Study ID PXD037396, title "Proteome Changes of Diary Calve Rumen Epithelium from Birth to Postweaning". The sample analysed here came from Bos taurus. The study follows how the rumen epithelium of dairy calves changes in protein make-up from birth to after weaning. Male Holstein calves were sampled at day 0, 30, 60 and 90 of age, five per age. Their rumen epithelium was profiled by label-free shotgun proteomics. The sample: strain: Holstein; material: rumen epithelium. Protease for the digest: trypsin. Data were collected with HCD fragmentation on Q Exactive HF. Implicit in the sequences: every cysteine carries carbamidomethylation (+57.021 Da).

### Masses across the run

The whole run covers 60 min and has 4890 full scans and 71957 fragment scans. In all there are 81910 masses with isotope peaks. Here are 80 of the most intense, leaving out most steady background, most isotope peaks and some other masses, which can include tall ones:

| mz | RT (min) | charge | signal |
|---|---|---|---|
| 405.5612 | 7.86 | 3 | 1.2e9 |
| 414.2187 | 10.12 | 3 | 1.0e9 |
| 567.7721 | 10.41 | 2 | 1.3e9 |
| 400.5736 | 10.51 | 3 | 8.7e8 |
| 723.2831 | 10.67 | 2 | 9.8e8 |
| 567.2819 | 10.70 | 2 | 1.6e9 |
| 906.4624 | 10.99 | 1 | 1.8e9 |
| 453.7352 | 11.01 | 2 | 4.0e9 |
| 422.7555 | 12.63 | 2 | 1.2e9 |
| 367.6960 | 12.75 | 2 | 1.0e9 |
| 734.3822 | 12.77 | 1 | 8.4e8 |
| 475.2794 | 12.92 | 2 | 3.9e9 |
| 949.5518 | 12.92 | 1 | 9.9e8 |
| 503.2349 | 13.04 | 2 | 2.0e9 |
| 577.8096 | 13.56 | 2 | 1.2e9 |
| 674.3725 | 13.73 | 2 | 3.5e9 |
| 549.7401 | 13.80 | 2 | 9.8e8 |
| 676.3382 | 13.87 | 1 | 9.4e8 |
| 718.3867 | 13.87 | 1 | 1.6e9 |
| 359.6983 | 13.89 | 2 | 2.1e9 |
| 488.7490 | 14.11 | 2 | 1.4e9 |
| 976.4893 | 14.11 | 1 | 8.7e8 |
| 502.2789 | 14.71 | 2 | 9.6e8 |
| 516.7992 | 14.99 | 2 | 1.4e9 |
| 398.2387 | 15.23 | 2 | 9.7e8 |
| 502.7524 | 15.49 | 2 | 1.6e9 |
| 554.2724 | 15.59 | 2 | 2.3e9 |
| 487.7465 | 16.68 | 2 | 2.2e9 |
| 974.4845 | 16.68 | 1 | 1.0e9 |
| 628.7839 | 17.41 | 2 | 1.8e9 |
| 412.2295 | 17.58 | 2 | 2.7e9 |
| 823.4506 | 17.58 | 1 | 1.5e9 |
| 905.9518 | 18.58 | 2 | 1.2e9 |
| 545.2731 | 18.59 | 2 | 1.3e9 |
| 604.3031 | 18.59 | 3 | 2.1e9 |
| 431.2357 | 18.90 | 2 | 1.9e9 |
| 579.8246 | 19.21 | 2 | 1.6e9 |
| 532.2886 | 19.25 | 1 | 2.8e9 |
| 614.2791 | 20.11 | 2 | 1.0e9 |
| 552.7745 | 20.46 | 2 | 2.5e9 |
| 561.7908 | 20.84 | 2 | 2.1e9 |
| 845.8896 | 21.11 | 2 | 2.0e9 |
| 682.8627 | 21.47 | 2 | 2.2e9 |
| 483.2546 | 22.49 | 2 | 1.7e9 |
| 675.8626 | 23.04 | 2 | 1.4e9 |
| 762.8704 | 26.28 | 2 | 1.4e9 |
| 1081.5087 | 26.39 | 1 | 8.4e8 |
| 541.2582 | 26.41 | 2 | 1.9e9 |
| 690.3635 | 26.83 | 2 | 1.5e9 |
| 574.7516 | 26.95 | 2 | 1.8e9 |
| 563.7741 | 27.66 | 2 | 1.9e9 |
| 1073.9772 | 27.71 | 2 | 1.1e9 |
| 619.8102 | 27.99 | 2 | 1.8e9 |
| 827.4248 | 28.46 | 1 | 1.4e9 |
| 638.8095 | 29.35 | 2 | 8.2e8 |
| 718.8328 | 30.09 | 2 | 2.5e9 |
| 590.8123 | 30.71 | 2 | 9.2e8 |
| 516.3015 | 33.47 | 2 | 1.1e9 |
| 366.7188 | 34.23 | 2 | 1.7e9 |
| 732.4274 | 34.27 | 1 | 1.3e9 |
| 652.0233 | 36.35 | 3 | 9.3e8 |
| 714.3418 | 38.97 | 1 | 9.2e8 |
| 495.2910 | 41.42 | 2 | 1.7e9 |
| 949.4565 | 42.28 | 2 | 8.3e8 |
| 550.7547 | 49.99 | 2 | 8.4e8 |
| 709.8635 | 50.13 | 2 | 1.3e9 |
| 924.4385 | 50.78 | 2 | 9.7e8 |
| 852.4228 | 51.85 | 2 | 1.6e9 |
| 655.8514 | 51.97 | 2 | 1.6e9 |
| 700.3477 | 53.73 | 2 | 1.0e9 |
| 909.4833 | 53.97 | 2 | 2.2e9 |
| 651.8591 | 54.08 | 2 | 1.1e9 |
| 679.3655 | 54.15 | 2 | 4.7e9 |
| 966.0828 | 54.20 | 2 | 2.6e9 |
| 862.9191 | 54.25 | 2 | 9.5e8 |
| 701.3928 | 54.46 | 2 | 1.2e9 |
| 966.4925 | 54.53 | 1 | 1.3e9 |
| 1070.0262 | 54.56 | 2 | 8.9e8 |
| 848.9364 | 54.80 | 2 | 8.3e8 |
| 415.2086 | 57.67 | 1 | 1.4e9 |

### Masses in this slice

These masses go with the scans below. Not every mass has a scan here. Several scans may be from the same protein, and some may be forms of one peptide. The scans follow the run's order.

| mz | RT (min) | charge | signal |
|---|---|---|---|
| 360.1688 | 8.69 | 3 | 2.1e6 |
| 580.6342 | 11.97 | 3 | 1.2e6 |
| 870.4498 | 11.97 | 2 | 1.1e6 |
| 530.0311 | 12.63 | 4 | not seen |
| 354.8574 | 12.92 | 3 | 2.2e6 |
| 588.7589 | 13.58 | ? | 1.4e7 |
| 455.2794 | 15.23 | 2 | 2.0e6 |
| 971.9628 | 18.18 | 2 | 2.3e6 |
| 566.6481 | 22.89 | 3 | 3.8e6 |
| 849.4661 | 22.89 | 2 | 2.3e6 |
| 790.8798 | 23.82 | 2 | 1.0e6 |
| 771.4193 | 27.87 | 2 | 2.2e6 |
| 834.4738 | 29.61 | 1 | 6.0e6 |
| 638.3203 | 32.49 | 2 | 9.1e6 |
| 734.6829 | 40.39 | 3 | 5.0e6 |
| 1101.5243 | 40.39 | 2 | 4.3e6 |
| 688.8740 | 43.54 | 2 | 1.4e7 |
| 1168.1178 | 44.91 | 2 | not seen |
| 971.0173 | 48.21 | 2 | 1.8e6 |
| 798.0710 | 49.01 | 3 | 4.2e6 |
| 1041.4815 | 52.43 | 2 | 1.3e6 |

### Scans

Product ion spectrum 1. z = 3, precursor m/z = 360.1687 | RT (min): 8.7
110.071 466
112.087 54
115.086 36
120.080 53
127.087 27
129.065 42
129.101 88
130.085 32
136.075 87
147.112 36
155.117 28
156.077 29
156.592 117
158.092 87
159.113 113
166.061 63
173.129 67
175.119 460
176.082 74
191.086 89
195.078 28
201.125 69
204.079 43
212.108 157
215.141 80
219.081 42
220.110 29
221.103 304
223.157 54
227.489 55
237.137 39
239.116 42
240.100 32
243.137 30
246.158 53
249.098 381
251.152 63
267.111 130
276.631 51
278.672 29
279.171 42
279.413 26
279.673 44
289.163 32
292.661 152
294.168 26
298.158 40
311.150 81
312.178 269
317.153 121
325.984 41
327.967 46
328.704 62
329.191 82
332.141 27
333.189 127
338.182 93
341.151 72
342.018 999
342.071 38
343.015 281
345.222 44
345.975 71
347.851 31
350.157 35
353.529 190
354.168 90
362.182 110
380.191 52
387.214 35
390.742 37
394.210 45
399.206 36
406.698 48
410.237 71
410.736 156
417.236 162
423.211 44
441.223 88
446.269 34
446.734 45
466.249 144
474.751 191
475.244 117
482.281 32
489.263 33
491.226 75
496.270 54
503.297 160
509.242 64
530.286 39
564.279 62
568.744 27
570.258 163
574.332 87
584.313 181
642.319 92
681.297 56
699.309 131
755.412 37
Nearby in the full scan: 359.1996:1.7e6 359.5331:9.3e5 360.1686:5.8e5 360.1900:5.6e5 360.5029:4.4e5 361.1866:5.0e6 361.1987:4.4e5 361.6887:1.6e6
Sequence: EHLEEEHR (99%)
Peak identities: 110.071: immonium H | 112.087: immonium R-NH3 | 156.592: y2^2 | 158.092: y1-NH3 | 175.119: y1 | 212.108: y3-H2O^2 | 239.116: a2 | 249.098: b2-H2O | 267.111: b2 | 276.631: y4-H2O^2 | 294.168: y2-H2O | 312.178: y2 | 317.153: y7^3 | 341.151: y5-H2O^2 | 350.157: y5^2 | 354.168: prec-H2O^3 | 362.182: b3-H2O | 380.191: b3 | 406.698: y6^2 | 423.211: y3-H2O | 441.223: y3 | 491.226: b4-H2O | 509.242: b4 | 570.258: y4 | 681.297: y5-H2O | 699.309: y5

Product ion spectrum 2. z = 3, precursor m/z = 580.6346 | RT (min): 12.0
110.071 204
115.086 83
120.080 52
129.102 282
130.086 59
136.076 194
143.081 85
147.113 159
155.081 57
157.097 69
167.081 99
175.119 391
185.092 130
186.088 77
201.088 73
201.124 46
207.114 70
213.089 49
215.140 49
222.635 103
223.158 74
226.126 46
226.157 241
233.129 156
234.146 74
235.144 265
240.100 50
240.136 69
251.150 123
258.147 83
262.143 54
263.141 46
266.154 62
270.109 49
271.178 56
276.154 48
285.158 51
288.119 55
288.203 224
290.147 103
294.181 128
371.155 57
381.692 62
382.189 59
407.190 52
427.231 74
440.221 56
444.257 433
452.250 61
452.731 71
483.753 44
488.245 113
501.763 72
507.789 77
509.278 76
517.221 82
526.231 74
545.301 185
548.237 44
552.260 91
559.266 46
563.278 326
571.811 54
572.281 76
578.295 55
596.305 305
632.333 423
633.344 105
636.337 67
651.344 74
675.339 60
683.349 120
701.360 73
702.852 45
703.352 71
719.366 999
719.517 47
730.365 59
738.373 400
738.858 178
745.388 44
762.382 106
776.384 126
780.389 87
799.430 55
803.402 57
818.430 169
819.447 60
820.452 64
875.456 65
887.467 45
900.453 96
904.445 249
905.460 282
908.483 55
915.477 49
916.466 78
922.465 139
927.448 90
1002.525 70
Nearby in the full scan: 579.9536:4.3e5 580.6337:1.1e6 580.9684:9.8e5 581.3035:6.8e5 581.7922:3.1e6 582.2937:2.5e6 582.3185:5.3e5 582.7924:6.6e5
Sequence: AAPKPDASPSVSSTPATR (99%)
Peak identities: 115.086: a2 | 143.081: b2 | 157.097: internal SP-CO | 167.081: internal SP-H2O | 175.119: y1 | 185.092: internal SP | 222.635: y4^2 | 240.136: b3 | 371.155: internal PDAS | 427.231: y4-NH3 | 444.257: y4 | 452.731: b10-H2O^2 | 501.763: y10^2 | 545.301: y5 | 563.278: b6-NH3 | 572.281: y12-NH3^2 | 596.305: internal PKPDAS | 632.333: y6 | 633.344: b7-H2O | 651.344: b7 | 701.360: y7-H2O | 719.366: y7 | 738.373: b8 | 818.430: y8 | 887.467: y9-H2O | 904.445: b10-H2O | 905.460: y9 | 922.465: b10 | 1002.525: y10

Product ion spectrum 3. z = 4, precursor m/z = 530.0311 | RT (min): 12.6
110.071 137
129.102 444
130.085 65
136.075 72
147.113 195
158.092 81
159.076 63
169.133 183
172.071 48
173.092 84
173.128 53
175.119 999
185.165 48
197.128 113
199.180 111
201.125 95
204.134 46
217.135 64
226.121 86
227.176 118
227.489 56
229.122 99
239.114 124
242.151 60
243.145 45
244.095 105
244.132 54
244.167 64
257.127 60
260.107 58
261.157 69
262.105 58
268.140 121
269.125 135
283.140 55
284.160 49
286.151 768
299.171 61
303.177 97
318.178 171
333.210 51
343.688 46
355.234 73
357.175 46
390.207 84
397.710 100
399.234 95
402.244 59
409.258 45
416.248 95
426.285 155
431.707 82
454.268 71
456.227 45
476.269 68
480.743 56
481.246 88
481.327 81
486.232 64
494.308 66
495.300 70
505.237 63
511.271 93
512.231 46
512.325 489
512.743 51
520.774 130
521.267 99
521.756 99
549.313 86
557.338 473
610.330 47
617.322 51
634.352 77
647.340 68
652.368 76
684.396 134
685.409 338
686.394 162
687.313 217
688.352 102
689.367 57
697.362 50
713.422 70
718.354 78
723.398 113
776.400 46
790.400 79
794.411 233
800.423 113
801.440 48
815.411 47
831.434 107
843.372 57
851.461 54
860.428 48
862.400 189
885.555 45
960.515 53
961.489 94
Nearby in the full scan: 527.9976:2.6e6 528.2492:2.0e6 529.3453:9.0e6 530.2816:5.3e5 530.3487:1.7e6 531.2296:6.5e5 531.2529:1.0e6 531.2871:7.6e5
Sequence: KPEVPTAQQATATPSGHPTAK (90%)
Peak identities: 110.071: immonium H | 129.102: y1-H2O | 130.085: y1-NH3 | 147.113: y1 | 201.125: y2-NH3 | 318.178: b6-NH3^2 | 397.710: y8^2 | 416.248: y4 | 454.268: b4 | 610.330: y6 | 634.352: b6-H2O | 652.368: b6 | 697.362: y7 | 723.398: b7 | 776.400: y8-H2O | 794.411: y8 | 851.461: b8

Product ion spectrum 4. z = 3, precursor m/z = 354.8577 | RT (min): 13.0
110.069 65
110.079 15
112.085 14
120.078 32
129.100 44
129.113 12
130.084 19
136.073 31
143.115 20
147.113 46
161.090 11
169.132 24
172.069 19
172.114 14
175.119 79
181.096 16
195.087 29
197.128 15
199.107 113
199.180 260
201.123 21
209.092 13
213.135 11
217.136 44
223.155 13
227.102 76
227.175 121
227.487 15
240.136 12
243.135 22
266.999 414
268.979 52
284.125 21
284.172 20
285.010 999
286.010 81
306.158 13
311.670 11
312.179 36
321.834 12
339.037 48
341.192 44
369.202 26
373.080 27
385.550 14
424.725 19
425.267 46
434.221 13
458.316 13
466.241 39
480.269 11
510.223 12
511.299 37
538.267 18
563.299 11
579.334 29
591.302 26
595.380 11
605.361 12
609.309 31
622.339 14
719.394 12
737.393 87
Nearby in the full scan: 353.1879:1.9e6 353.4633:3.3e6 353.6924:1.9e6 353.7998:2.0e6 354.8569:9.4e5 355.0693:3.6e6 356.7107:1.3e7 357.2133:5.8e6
Sequence: VPEPEGLGHK (90%)
Peak identities: 110.069: immonium H | 130.084: y1-NH3 | 147.113: y1 | 169.132: a2 | 197.128: b2 | 284.172: y2 | 311.670: y6-H2O^2 | 321.834: y9^3 | 341.192: y3 | 369.202: y7^2 | 511.299: y5 | 622.339: y6-H2O | 719.394: y7-H2O | 737.393: y7

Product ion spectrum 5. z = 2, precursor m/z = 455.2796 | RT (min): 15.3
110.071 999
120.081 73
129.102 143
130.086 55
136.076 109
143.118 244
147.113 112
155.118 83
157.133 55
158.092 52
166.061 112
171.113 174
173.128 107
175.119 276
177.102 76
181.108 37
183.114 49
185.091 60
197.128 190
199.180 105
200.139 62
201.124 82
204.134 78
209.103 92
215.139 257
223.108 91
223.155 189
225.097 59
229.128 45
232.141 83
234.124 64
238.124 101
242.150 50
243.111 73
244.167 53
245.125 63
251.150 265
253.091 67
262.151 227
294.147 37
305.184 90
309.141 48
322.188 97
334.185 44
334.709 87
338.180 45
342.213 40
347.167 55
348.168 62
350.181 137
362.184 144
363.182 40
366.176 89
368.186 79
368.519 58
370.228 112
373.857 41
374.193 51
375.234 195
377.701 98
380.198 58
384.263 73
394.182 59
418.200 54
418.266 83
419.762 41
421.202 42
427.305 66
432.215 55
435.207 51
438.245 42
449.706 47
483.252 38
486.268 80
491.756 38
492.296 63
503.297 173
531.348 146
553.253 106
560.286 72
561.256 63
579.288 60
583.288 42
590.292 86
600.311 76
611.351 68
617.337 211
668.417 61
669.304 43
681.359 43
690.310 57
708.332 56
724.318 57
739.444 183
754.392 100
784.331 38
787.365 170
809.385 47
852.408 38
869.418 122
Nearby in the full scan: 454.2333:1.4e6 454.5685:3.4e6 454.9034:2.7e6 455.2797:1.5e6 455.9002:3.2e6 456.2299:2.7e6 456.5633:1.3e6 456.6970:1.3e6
Sequence: AVAHLLTGK (99%)
Peak identities: 110.071: immonium H | 129.102: y1-H2O | 130.086: y1-NH3 | 143.118: a2 | 147.113: y1 | 171.113: b2 | 201.124: y4-NH3^2 | 204.134: y2 | 242.150: b3 | 305.184: y3 | 334.709: y6^2 | 370.228: y7^2 | 418.266: y4 | 419.762: y8^2 | 492.296: b5 | 531.348: y5 | 668.417: y6 | 739.444: y7
Likely co-fragmented peptide: LHSLQPHACFR (3+), giving 175.119: y1 | 251.150: b2 | 322.188: y2 | 338.180: b3 | 553.253: y4 | 690.310: y5 | 787.365: y6

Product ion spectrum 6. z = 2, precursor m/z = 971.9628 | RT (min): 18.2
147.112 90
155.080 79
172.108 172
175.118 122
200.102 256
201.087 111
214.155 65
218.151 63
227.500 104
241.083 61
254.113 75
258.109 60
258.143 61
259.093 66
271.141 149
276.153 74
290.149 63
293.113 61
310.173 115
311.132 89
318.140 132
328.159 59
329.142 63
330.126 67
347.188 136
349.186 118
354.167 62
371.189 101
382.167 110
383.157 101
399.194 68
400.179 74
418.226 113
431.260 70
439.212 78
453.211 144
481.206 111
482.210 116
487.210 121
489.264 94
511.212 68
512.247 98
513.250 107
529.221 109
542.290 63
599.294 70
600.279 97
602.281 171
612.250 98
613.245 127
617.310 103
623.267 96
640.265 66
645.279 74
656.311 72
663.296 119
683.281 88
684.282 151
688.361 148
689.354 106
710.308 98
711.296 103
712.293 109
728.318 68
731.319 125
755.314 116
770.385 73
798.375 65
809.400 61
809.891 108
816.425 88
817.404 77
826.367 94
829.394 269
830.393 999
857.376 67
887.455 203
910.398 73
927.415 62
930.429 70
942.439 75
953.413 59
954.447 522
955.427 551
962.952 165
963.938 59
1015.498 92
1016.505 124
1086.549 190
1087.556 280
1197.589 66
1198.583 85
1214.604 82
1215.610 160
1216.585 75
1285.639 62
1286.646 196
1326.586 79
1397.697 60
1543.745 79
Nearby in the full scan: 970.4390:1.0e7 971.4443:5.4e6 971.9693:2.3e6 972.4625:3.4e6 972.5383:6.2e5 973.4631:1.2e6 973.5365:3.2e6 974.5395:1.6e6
Sequence: QAAEEQAQAQAQAQAAAEK via the M+1 peak (85%)
Peak identities: 147.112: y1 | 172.108: a2 | 200.102: b2 | 254.113: b3-NH3 | 258.143: y2-H2O | 271.141: b3 | 276.153: y2 | 311.132: internal EQA-H2O | 328.159: internal QAQ | 329.142: internal EQA | 330.126: internal AEE | 347.188: y3 | 382.167: b4-H2O | 383.157: b4-NH3 | 399.194: internal QAQA | 400.179: b4 | 418.226: y4 | 489.264: y5 | 511.212: b5-H2O | 529.221: b5 | 599.294: y12-NH3^2 | 617.310: y6 | 640.265: b6-NH3 | 688.361: y7 | 710.308: b7-H2O | 711.296: b7-NH3 | 712.293: b7-NH3 isotope | 728.318: b7 | 816.425: y8 | 887.455: y9 | 910.398: b9-NH3 | 927.415: b9 | 962.952: prec-NH3^2 | 1015.498: y10 | 1016.505: y10 isotope | 1086.549: y11 | 1087.556: y11 isotope | 1197.589: y12-NH3 | 1198.583: y12-NH3 isotope | 1214.604: y12 | 1215.610: y12 isotope | 1285.639: y13 | 1286.646: y13 isotope

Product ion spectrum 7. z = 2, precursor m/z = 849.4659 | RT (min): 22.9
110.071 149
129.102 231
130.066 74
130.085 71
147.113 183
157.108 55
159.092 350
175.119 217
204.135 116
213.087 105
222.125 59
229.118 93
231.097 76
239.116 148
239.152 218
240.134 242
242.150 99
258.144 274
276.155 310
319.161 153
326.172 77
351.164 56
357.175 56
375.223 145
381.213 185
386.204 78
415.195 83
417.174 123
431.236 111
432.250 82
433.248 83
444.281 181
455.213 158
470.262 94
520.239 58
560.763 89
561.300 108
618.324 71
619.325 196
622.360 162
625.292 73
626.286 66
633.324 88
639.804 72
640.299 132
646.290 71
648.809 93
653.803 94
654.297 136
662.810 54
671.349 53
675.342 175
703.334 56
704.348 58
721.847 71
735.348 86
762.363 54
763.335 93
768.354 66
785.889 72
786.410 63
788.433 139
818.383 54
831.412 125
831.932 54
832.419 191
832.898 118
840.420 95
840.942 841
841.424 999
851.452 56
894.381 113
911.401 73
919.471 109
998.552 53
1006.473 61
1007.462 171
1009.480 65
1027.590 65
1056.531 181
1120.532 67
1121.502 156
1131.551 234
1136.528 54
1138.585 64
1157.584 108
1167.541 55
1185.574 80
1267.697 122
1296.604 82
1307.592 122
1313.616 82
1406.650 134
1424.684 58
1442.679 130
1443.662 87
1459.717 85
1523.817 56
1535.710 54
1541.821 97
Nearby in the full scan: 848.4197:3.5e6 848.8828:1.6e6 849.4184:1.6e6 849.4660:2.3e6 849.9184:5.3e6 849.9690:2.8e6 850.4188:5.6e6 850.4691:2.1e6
Sequence: RKQEELQLLEQQR (90%)
Peak identities: 157.108: y1-H2O | 175.119: y1 | 431.236: y3 | 671.349: b5 | 1027.590: y8 | 1267.697: b10 | 1523.817: b12 | 1541.821: y12

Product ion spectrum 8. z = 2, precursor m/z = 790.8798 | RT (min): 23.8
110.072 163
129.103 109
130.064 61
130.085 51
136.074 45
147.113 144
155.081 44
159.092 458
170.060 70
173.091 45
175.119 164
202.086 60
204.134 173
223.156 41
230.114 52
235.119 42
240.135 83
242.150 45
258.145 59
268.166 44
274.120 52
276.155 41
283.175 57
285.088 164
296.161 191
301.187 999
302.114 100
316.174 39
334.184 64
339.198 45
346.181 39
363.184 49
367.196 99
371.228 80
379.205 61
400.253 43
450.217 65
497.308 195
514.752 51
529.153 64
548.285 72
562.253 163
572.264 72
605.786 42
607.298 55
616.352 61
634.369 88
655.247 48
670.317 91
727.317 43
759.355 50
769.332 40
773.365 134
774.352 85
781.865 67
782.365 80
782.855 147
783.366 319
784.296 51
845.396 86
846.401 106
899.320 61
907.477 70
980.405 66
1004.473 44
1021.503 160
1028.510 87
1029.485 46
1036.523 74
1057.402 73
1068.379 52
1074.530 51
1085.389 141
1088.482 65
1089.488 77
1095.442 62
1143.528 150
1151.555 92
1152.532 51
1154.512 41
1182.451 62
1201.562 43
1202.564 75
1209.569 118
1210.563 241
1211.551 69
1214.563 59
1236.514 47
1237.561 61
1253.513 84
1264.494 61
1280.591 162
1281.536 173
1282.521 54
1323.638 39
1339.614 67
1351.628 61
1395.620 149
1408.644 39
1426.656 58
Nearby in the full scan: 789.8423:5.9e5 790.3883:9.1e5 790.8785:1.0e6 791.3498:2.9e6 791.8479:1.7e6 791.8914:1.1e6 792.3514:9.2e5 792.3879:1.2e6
Sequence: (-17.03)-QLAAADGGEHVVSSEK (99%)
Peak identities: 110.072: immonium H | 129.103: y1-H2O | 130.085: y1-NH3 | 147.113: y1 | 258.145: y2-H2O | 268.166: a3 | 276.155: y2 | 296.161: b3 | 363.184: y3 | 367.196: b4 | 450.217: y4 | 514.752: y10^2 | 572.264: y11^2 | 670.317: y14-NH3^2 | 781.865: prec-H2O^2 | 782.365: prec-NH3^2 | 1028.510: y10 | 1143.528: y11 | 1201.562: b13-NH3 | 1214.563: y12 | 1339.614: y14-NH3

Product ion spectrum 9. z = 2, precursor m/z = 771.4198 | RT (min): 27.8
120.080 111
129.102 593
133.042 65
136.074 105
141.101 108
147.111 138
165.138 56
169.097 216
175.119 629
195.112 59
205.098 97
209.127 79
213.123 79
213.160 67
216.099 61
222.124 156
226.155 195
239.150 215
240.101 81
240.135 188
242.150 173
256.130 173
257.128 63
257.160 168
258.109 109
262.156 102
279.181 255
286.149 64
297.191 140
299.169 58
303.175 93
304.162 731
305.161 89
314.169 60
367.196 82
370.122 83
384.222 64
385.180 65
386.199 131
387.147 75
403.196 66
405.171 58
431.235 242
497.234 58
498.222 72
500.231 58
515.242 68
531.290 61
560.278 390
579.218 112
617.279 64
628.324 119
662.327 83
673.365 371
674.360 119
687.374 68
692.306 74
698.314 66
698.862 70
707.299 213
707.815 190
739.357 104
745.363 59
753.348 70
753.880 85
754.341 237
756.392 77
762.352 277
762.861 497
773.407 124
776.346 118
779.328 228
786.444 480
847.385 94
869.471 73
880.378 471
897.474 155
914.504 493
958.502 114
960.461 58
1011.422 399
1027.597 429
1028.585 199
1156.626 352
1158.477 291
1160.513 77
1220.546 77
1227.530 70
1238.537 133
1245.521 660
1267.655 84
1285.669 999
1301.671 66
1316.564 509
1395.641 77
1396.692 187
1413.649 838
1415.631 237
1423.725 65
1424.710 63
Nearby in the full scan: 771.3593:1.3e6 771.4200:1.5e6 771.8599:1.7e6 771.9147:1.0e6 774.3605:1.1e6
Compared with scan 7, the neutral mass is about 156.09 Da lighter. Shared peaks include scan 7's y1, y3 and y8.
Sequence: KQEELQLLEQQR (99%)
Peak identities: 175.119: y1 | 239.150: b2-H2O | 240.135: b2-NH3 | 257.160: b2 | 286.149: y2-NH3 | 303.175: y2 | 386.199: b3 | 387.147: internal QEE | 431.235: y3 | 497.234: b4-H2O | 498.222: b4-NH3 | 500.231: internal QEEL | 515.242: b4 | 560.278: y4 | 628.324: b5 | 673.365: y5 | 698.862: y11-NH3^2 | 739.357: b6-NH3 | 756.392: b6 | 786.444: y6 | 869.471: b7 | 897.474: y7-NH3 | 914.504: y7 | 1027.597: y8 | 1156.626: y9 | 1267.655: y10-H2O | 1285.669: y10 | 1396.692: y11-NH3
Likely co-fragmented peptide: KPASFMTSICDER (2+), giving 226.155: b2 | 297.191: b3 | 304.162: y2 | 384.222: b4 | 531.290: b5 | 579.218: y4 | 662.327: b6 | 692.306: y5 | 779.328: y6 | 880.378: y7 | 1011.422: y8 | 1245.521: y10 | 1316.564: y11

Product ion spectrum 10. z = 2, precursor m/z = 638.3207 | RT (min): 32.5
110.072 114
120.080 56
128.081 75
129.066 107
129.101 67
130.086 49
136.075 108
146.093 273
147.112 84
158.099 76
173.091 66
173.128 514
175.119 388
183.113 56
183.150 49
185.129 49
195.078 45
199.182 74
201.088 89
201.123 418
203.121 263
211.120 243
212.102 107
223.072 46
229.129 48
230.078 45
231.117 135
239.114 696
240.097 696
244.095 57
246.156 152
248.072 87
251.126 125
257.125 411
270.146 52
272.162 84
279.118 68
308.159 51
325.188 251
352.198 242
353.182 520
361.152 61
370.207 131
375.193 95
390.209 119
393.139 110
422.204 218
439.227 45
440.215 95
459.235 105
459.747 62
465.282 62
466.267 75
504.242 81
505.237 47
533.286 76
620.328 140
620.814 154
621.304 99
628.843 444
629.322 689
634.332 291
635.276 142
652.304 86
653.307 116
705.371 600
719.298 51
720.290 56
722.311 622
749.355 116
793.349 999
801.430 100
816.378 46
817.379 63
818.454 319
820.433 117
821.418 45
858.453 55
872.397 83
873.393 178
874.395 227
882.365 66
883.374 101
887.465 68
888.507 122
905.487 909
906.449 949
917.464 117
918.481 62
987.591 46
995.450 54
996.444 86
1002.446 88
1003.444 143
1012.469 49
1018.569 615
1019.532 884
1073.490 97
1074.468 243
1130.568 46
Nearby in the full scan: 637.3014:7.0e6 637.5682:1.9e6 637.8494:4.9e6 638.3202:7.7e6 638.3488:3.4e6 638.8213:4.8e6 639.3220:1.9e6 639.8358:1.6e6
Sequence: QQLLASMEEAR (99%)
Peak identities: 173.091: internal EA-CO | 175.119: y1 | 185.129: internal LA | 201.088: internal EA | 229.129: a2 | 239.114: b2-H2O | 240.097: b2-NH3 | 246.156: y2 | 257.125: b2 | 352.198: b3-H2O | 353.182: b3-NH3 | 370.207: b3 | 375.193: y3 | 465.282: b4-H2O | 466.267: b4-NH3 | 504.242: y4 | 629.322: prec-H2O^2 | 635.276: y5 | 722.311: y6 | 793.349: y7 | 906.449: y8 | 1012.469: b9-H2O | 1019.532: y9 | 1130.568: y10-NH3
Likely co-fragmented peptide: SLAEGYFDSAGR (2+), giving 201.123: b2 | 272.162: b3 | 390.209: y4 | 505.237: y5 | 652.304: y6

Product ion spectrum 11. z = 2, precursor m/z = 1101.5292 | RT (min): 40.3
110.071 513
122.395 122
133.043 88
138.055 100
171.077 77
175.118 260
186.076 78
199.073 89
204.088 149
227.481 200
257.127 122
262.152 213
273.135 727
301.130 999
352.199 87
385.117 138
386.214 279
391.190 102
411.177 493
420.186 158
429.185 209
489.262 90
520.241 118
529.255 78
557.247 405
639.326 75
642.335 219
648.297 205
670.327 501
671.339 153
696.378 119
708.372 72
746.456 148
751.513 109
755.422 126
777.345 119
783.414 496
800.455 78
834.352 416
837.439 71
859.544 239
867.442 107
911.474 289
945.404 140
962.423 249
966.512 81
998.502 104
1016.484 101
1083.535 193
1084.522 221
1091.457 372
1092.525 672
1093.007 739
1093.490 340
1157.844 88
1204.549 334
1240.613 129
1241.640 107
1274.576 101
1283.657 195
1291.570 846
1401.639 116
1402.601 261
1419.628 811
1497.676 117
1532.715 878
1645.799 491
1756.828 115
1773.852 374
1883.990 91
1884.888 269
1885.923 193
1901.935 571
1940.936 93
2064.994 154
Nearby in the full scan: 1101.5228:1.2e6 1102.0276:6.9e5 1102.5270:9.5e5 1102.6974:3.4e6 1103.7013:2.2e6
Sequence: HYQQLLQSLEQGEQEESR (99%)
Peak identities: 110.071: immonium H | 175.118: y1 | 262.152: y2 | 273.135: a2 | 301.130: b2 | 391.190: y3 | 411.177: b3-H2O | 420.186: internal YQQ | 429.185: b3 | 520.241: y4 | 557.247: b4 | 642.335: a5 | 648.297: y5 | 670.327: b5 | 755.422: a6 | 777.345: y6 | 783.414: b6 | 834.352: y7 | 911.474: b7 | 945.404: y8-NH3 | 962.423: y8 | 998.502: b8 | 1091.457: y9 | 1092.525: prec-H2O^2 | 1093.007: prec-NH3^2 | 1204.549: y10 | 1240.613: b10 | 1291.570: y11 | 1401.639: y12-H2O | 1402.601: y12-NH3 | 1419.628: y12 | 1532.715: y13 | 1645.799: y14 | 1756.828: y15-NH3 | 1773.852: y15 | 1884.888: y16-NH3 | 1901.935: y16 | 1940.936: b16 | 2064.994: y17

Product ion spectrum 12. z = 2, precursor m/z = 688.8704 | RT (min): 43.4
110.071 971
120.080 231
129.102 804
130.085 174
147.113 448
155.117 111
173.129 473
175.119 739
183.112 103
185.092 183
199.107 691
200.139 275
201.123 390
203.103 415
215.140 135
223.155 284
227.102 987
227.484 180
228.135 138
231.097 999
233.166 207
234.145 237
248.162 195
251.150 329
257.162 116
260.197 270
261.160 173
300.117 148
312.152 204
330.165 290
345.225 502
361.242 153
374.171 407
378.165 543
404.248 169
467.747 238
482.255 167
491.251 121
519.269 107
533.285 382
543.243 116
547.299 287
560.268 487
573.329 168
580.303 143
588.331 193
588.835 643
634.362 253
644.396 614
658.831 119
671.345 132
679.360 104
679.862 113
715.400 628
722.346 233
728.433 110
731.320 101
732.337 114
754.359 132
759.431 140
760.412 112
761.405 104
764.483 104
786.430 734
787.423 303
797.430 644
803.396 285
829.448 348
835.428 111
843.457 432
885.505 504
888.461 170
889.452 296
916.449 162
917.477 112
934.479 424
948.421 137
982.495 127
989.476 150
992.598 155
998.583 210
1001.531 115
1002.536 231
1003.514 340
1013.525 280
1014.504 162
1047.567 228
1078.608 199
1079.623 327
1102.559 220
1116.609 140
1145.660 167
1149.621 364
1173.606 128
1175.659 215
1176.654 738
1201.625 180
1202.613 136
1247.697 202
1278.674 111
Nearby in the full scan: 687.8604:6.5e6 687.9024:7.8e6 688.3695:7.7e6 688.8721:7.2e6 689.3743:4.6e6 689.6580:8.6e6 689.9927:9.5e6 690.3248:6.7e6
Sequence: SLELHYQAFLR (99%)
Peak identities: 110.071: immonium H | 120.080: immonium F | 173.129: a2 | 175.119: y1 | 183.112: b2-H2O | 201.123: b2 | 312.152: b3-H2O | 330.165: b3 | 467.747: y7^2 | 580.303: b5 | 634.362: y5 | 679.862: prec-H2O^2 | 797.430: y6 | 917.477: y7-NH3 | 934.479: y7 | 1047.567: y8 | 1202.613: b10
Likely co-fragmented peptide: PEFLEDPSVLTK (2+), giving 147.113: y1 | 227.102: b2 | 361.242: y3 | 374.171: b3 | 644.396: y6 | 731.320: b6 | 888.461: y8

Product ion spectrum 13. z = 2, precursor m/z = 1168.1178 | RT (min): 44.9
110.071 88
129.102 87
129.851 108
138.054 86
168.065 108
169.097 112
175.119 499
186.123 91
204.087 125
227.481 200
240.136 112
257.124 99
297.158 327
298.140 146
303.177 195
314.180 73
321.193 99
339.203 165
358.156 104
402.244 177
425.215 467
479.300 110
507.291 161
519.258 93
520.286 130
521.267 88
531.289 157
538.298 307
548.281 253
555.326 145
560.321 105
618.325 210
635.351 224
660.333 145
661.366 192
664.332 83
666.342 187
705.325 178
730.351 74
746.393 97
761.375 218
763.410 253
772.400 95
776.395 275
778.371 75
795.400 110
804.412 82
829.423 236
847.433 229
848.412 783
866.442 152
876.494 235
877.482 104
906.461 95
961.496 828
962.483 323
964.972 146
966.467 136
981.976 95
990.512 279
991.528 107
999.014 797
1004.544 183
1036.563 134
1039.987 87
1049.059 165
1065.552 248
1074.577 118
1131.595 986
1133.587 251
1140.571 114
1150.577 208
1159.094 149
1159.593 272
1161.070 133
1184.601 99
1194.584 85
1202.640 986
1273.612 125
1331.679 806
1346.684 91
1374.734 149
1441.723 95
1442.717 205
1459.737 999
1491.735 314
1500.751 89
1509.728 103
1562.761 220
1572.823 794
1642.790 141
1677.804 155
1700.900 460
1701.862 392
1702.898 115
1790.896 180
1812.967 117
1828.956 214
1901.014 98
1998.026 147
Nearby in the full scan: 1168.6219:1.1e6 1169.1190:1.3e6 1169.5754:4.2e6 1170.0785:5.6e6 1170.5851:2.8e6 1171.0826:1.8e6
Sequence: (-17.03)-QKVPAQQLQEAGILSTEEVQR (99%)
Peak identities: 169.097: internal PA | 175.119: y1 | 240.136: b2 | 257.124: internal QQ | 297.158: internal PAQ | 303.177: y2 | 321.193: b3-H2O | 339.203: b3 | 402.244: y3 | 425.215: internal PAQQ | 479.300: a5 | 507.291: b5 | 531.289: y4 | 538.298: internal PAQQL | 618.325: b6-NH3 | 635.351: b6 | 660.333: y5 | 666.342: y12^2 | 746.393: b7-NH3 | 761.375: y6 | 763.410: b7 | 848.412: y7 | 876.494: b8 | 906.461: y16-NH3^2 | 961.496: y8 | 990.512: y18-NH3^2 | 999.014: y18^2 | 1004.544: b9 | 1074.577: y9 | 1131.595: y10 | 1133.587: b10 | 1159.094: prec-H2O^2 | 1159.593: prec-NH3^2 | 1202.640: y11 | 1331.679: y12 | 1374.734: b13 | 1441.723: y13-H2O | 1442.717: y13-NH3 | 1459.737: y13 | 1572.823: y14 | 1700.900: y15 | 1828.956: y16

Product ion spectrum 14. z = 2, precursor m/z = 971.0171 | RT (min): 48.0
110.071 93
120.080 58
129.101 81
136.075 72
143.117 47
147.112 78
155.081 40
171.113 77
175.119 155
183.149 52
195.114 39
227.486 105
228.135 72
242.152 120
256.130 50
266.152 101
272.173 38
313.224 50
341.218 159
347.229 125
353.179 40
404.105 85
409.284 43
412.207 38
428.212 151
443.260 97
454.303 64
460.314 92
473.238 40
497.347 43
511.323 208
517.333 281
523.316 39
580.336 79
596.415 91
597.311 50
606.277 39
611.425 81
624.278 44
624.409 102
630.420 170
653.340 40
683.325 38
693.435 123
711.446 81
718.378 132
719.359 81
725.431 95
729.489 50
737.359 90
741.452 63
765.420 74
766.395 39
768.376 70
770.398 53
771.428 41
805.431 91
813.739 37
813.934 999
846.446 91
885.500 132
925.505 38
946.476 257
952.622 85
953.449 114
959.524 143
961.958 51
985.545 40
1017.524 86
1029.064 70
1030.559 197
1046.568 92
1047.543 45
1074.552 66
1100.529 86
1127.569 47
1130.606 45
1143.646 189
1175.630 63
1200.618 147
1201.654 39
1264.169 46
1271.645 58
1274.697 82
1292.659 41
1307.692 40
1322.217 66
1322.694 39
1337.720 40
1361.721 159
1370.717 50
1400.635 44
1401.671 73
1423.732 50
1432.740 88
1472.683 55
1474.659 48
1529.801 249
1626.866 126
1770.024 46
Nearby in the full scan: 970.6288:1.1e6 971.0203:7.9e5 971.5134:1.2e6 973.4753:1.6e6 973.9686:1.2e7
Sequence: GLGSPPASMLALQSNITQR (99%)
Peak identities: 143.117: a2 | 171.113: b2 | 175.119: y1 | 228.135: b3 | 256.130: internal PAS | 266.152: internal PPA | 353.179: internal SPPA | 718.378: y6 | 765.420: y14^2 | 805.431: y15-NH3^2 | 813.934: y15^2 | 846.446: y7 | 959.524: y8 | 1030.559: y9 | 1143.646: y10 | 1274.697: y11 | 1292.659: b14-H2O | 1361.721: y12 | 1432.740: y13 | 1529.801: y14 | 1626.866: y15

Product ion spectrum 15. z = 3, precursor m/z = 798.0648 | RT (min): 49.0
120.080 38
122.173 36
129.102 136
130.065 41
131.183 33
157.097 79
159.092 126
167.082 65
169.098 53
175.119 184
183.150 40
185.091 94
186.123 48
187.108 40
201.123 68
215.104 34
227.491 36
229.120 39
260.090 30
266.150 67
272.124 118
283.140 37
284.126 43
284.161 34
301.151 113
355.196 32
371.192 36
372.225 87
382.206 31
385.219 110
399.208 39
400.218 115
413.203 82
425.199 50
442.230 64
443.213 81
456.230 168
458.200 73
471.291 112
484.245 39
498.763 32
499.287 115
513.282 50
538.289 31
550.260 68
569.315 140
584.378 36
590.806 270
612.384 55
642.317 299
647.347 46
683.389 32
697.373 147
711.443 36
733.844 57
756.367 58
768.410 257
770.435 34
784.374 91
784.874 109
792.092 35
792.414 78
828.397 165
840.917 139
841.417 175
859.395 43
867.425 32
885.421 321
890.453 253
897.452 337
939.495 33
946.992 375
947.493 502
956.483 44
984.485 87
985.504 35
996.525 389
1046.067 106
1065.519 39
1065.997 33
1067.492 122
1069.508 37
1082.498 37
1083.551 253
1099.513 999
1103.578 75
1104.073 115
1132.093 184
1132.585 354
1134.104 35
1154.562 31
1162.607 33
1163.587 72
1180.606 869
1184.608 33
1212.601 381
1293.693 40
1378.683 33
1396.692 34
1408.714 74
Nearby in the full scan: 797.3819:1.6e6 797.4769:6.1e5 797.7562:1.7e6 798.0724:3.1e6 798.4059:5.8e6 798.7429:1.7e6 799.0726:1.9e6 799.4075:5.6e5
Sequence: RLDGAEWGVDLPSVEAQLGSHR (90%)
Peak identities: 129.102: internal GV-CO | 157.097: internal GV | 159.092: immonium W | 167.082: internal PS-H2O | 169.098: internal SV-H2O | 175.119: y1 | 185.091: internal PS | 187.108: internal SV | 201.123: internal LD-CO | 215.104: internal VD | 229.120: internal LD | 266.150: internal PSV-H2O | 272.124: internal GVD | 284.161: internal PSV | 385.219: b3 | 399.208: y3 | 413.203: internal DLPS | 442.230: internal EAQL | 443.213: b8^2 | 456.230: y4 | 458.200: internal WGVD | 498.763: y9^2 | 513.282: b5 | 550.260: b10^2 | 569.315: y5 | 590.806: y11^2 | 642.317: b6 | 647.347: y12^2 | 697.373: y6 | 768.410: y7 | 828.397: b7 | 885.421: b8 | 897.452: y8 | 984.485: b9 | 996.525: y9 | 1083.551: y10 | 1099.513: b10 | 1163.587: y11-NH3 | 1180.606: y11 | 1184.608: a11 | 1212.601: b11 | 1293.693: y12 | 1378.683: b13-H2O | 1396.692: b13 | 1408.714: y13
Likely co-fragmented peptide: KGDVVIVLTGWRPGSGFTNTMR (3+), giving 186.123: b2 | 301.151: b3 | 400.218: b4 | 499.287: b5 | 711.443: b7 | 1067.492: y10

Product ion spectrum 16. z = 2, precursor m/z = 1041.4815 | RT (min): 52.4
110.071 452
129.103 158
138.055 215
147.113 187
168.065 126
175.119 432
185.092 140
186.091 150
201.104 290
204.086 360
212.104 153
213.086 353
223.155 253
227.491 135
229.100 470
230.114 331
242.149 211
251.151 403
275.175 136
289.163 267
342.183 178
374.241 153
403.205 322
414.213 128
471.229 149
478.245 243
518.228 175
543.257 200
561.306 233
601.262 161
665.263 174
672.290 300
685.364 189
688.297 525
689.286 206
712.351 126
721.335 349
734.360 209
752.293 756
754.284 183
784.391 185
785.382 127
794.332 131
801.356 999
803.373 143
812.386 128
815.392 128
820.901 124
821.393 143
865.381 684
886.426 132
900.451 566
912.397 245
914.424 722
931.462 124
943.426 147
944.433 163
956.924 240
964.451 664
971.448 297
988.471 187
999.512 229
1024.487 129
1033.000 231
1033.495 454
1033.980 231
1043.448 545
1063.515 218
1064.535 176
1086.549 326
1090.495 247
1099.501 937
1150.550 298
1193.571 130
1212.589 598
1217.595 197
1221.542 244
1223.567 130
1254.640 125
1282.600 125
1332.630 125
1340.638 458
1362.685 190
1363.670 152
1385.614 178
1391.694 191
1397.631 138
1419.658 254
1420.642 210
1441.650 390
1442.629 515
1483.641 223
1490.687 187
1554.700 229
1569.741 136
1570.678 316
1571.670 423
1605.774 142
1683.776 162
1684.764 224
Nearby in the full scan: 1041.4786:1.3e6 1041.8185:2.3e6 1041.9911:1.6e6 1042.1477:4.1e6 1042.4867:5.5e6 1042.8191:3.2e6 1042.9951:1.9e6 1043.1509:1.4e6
Sequence: AVPMIEGYMFEEHEMLR (90%)
Peak identities: 110.071: immonium H | 175.119: y1 | 943.426: y7 | 944.433: y7 isotope | 1090.495: y8 | 1221.542: y9 | 1397.631: b12 | 1441.650: y11 | 1570.678: y12 | 1571.670: y12 isotope | 1683.776: y13
Likely co-fragmented peptide: HLYEEELGQLQTQASDMSVVLSM(+15.99)DNNR (3+), giving 251.151: b2 | 289.163: y2 | 403.205: y3 | 414.213: b3 | 543.257: b4 | 865.381: y7 | 914.424: b7 | 964.451: y8 | 971.448: b8 | 1150.550: y10 | 1212.589: b10 | 1554.700: y14

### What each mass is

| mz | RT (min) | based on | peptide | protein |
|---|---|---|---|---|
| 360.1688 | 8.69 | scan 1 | EHLEEEHR | PLEC |
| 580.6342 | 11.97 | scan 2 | AAPKPDASPSVSSTPATR | TCOF1 |
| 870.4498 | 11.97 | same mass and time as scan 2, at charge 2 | AAPKPDASPSVSSTPATR | TCOF1 |
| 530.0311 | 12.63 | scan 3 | KPEVPTAQQATATPSGHPTAK | TCOF1 |
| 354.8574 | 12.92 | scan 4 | VPEPEGLGHK | PLEC |
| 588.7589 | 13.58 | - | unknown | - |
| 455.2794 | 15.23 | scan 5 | AVAHLLTGK | TCOF1 |
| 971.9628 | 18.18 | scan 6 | QAAEEQAQAQAQAQAAAEK via the M+1 peak | PLEC |
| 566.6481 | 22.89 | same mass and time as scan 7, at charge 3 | RKQEELQLLEQQR | PLEC |
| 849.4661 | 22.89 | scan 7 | RKQEELQLLEQQR | PLEC |
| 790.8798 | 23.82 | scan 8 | (-17.03)-QLAAADGGEHVVSSEK | TCOF1 |
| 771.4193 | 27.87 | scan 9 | KQEELQLLEQQR | PLEC |
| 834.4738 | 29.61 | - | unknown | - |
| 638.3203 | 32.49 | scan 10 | QQLLASMEEAR | PLEC |
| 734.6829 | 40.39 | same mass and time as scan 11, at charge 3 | HYQQLLQSLEQGEQEESR | a variant or close relative of PLEC |
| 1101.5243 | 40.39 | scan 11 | HYQQLLQSLEQGEQEESR | a variant or close relative of PLEC |
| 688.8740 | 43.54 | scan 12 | SLELHYQAFLR | PLEC |
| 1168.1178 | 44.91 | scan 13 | (-17.03)-QKVPAQQLQEAGILSTEEVQR | PLEC |
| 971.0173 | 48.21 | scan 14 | GLGSPPASMLALQSNITQR | TCOF1 |
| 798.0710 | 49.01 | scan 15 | RLDGAEWGVDLPSVEAQLGSHR | PLEC |
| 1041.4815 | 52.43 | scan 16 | AVPMIEGYMFEEHEMLR | UNC45A |

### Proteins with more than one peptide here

- Scans 1, 4, 6, 7, 9, 10, 11, 12, 13 and 15: 10 peptides of Plectin (PLEC, A0A3Q1NIP5) or of its close relatives.
- Scans 2, 3, 5, 8 and 14: 5 peptides of Treacle ribosome biogenesis factor 1 (TCOF1, E1BHU1). These scans cover residues 150-158, 1098-1118, 1198-1215, 1252-1270 and 1338-1353 of its 1458 residues.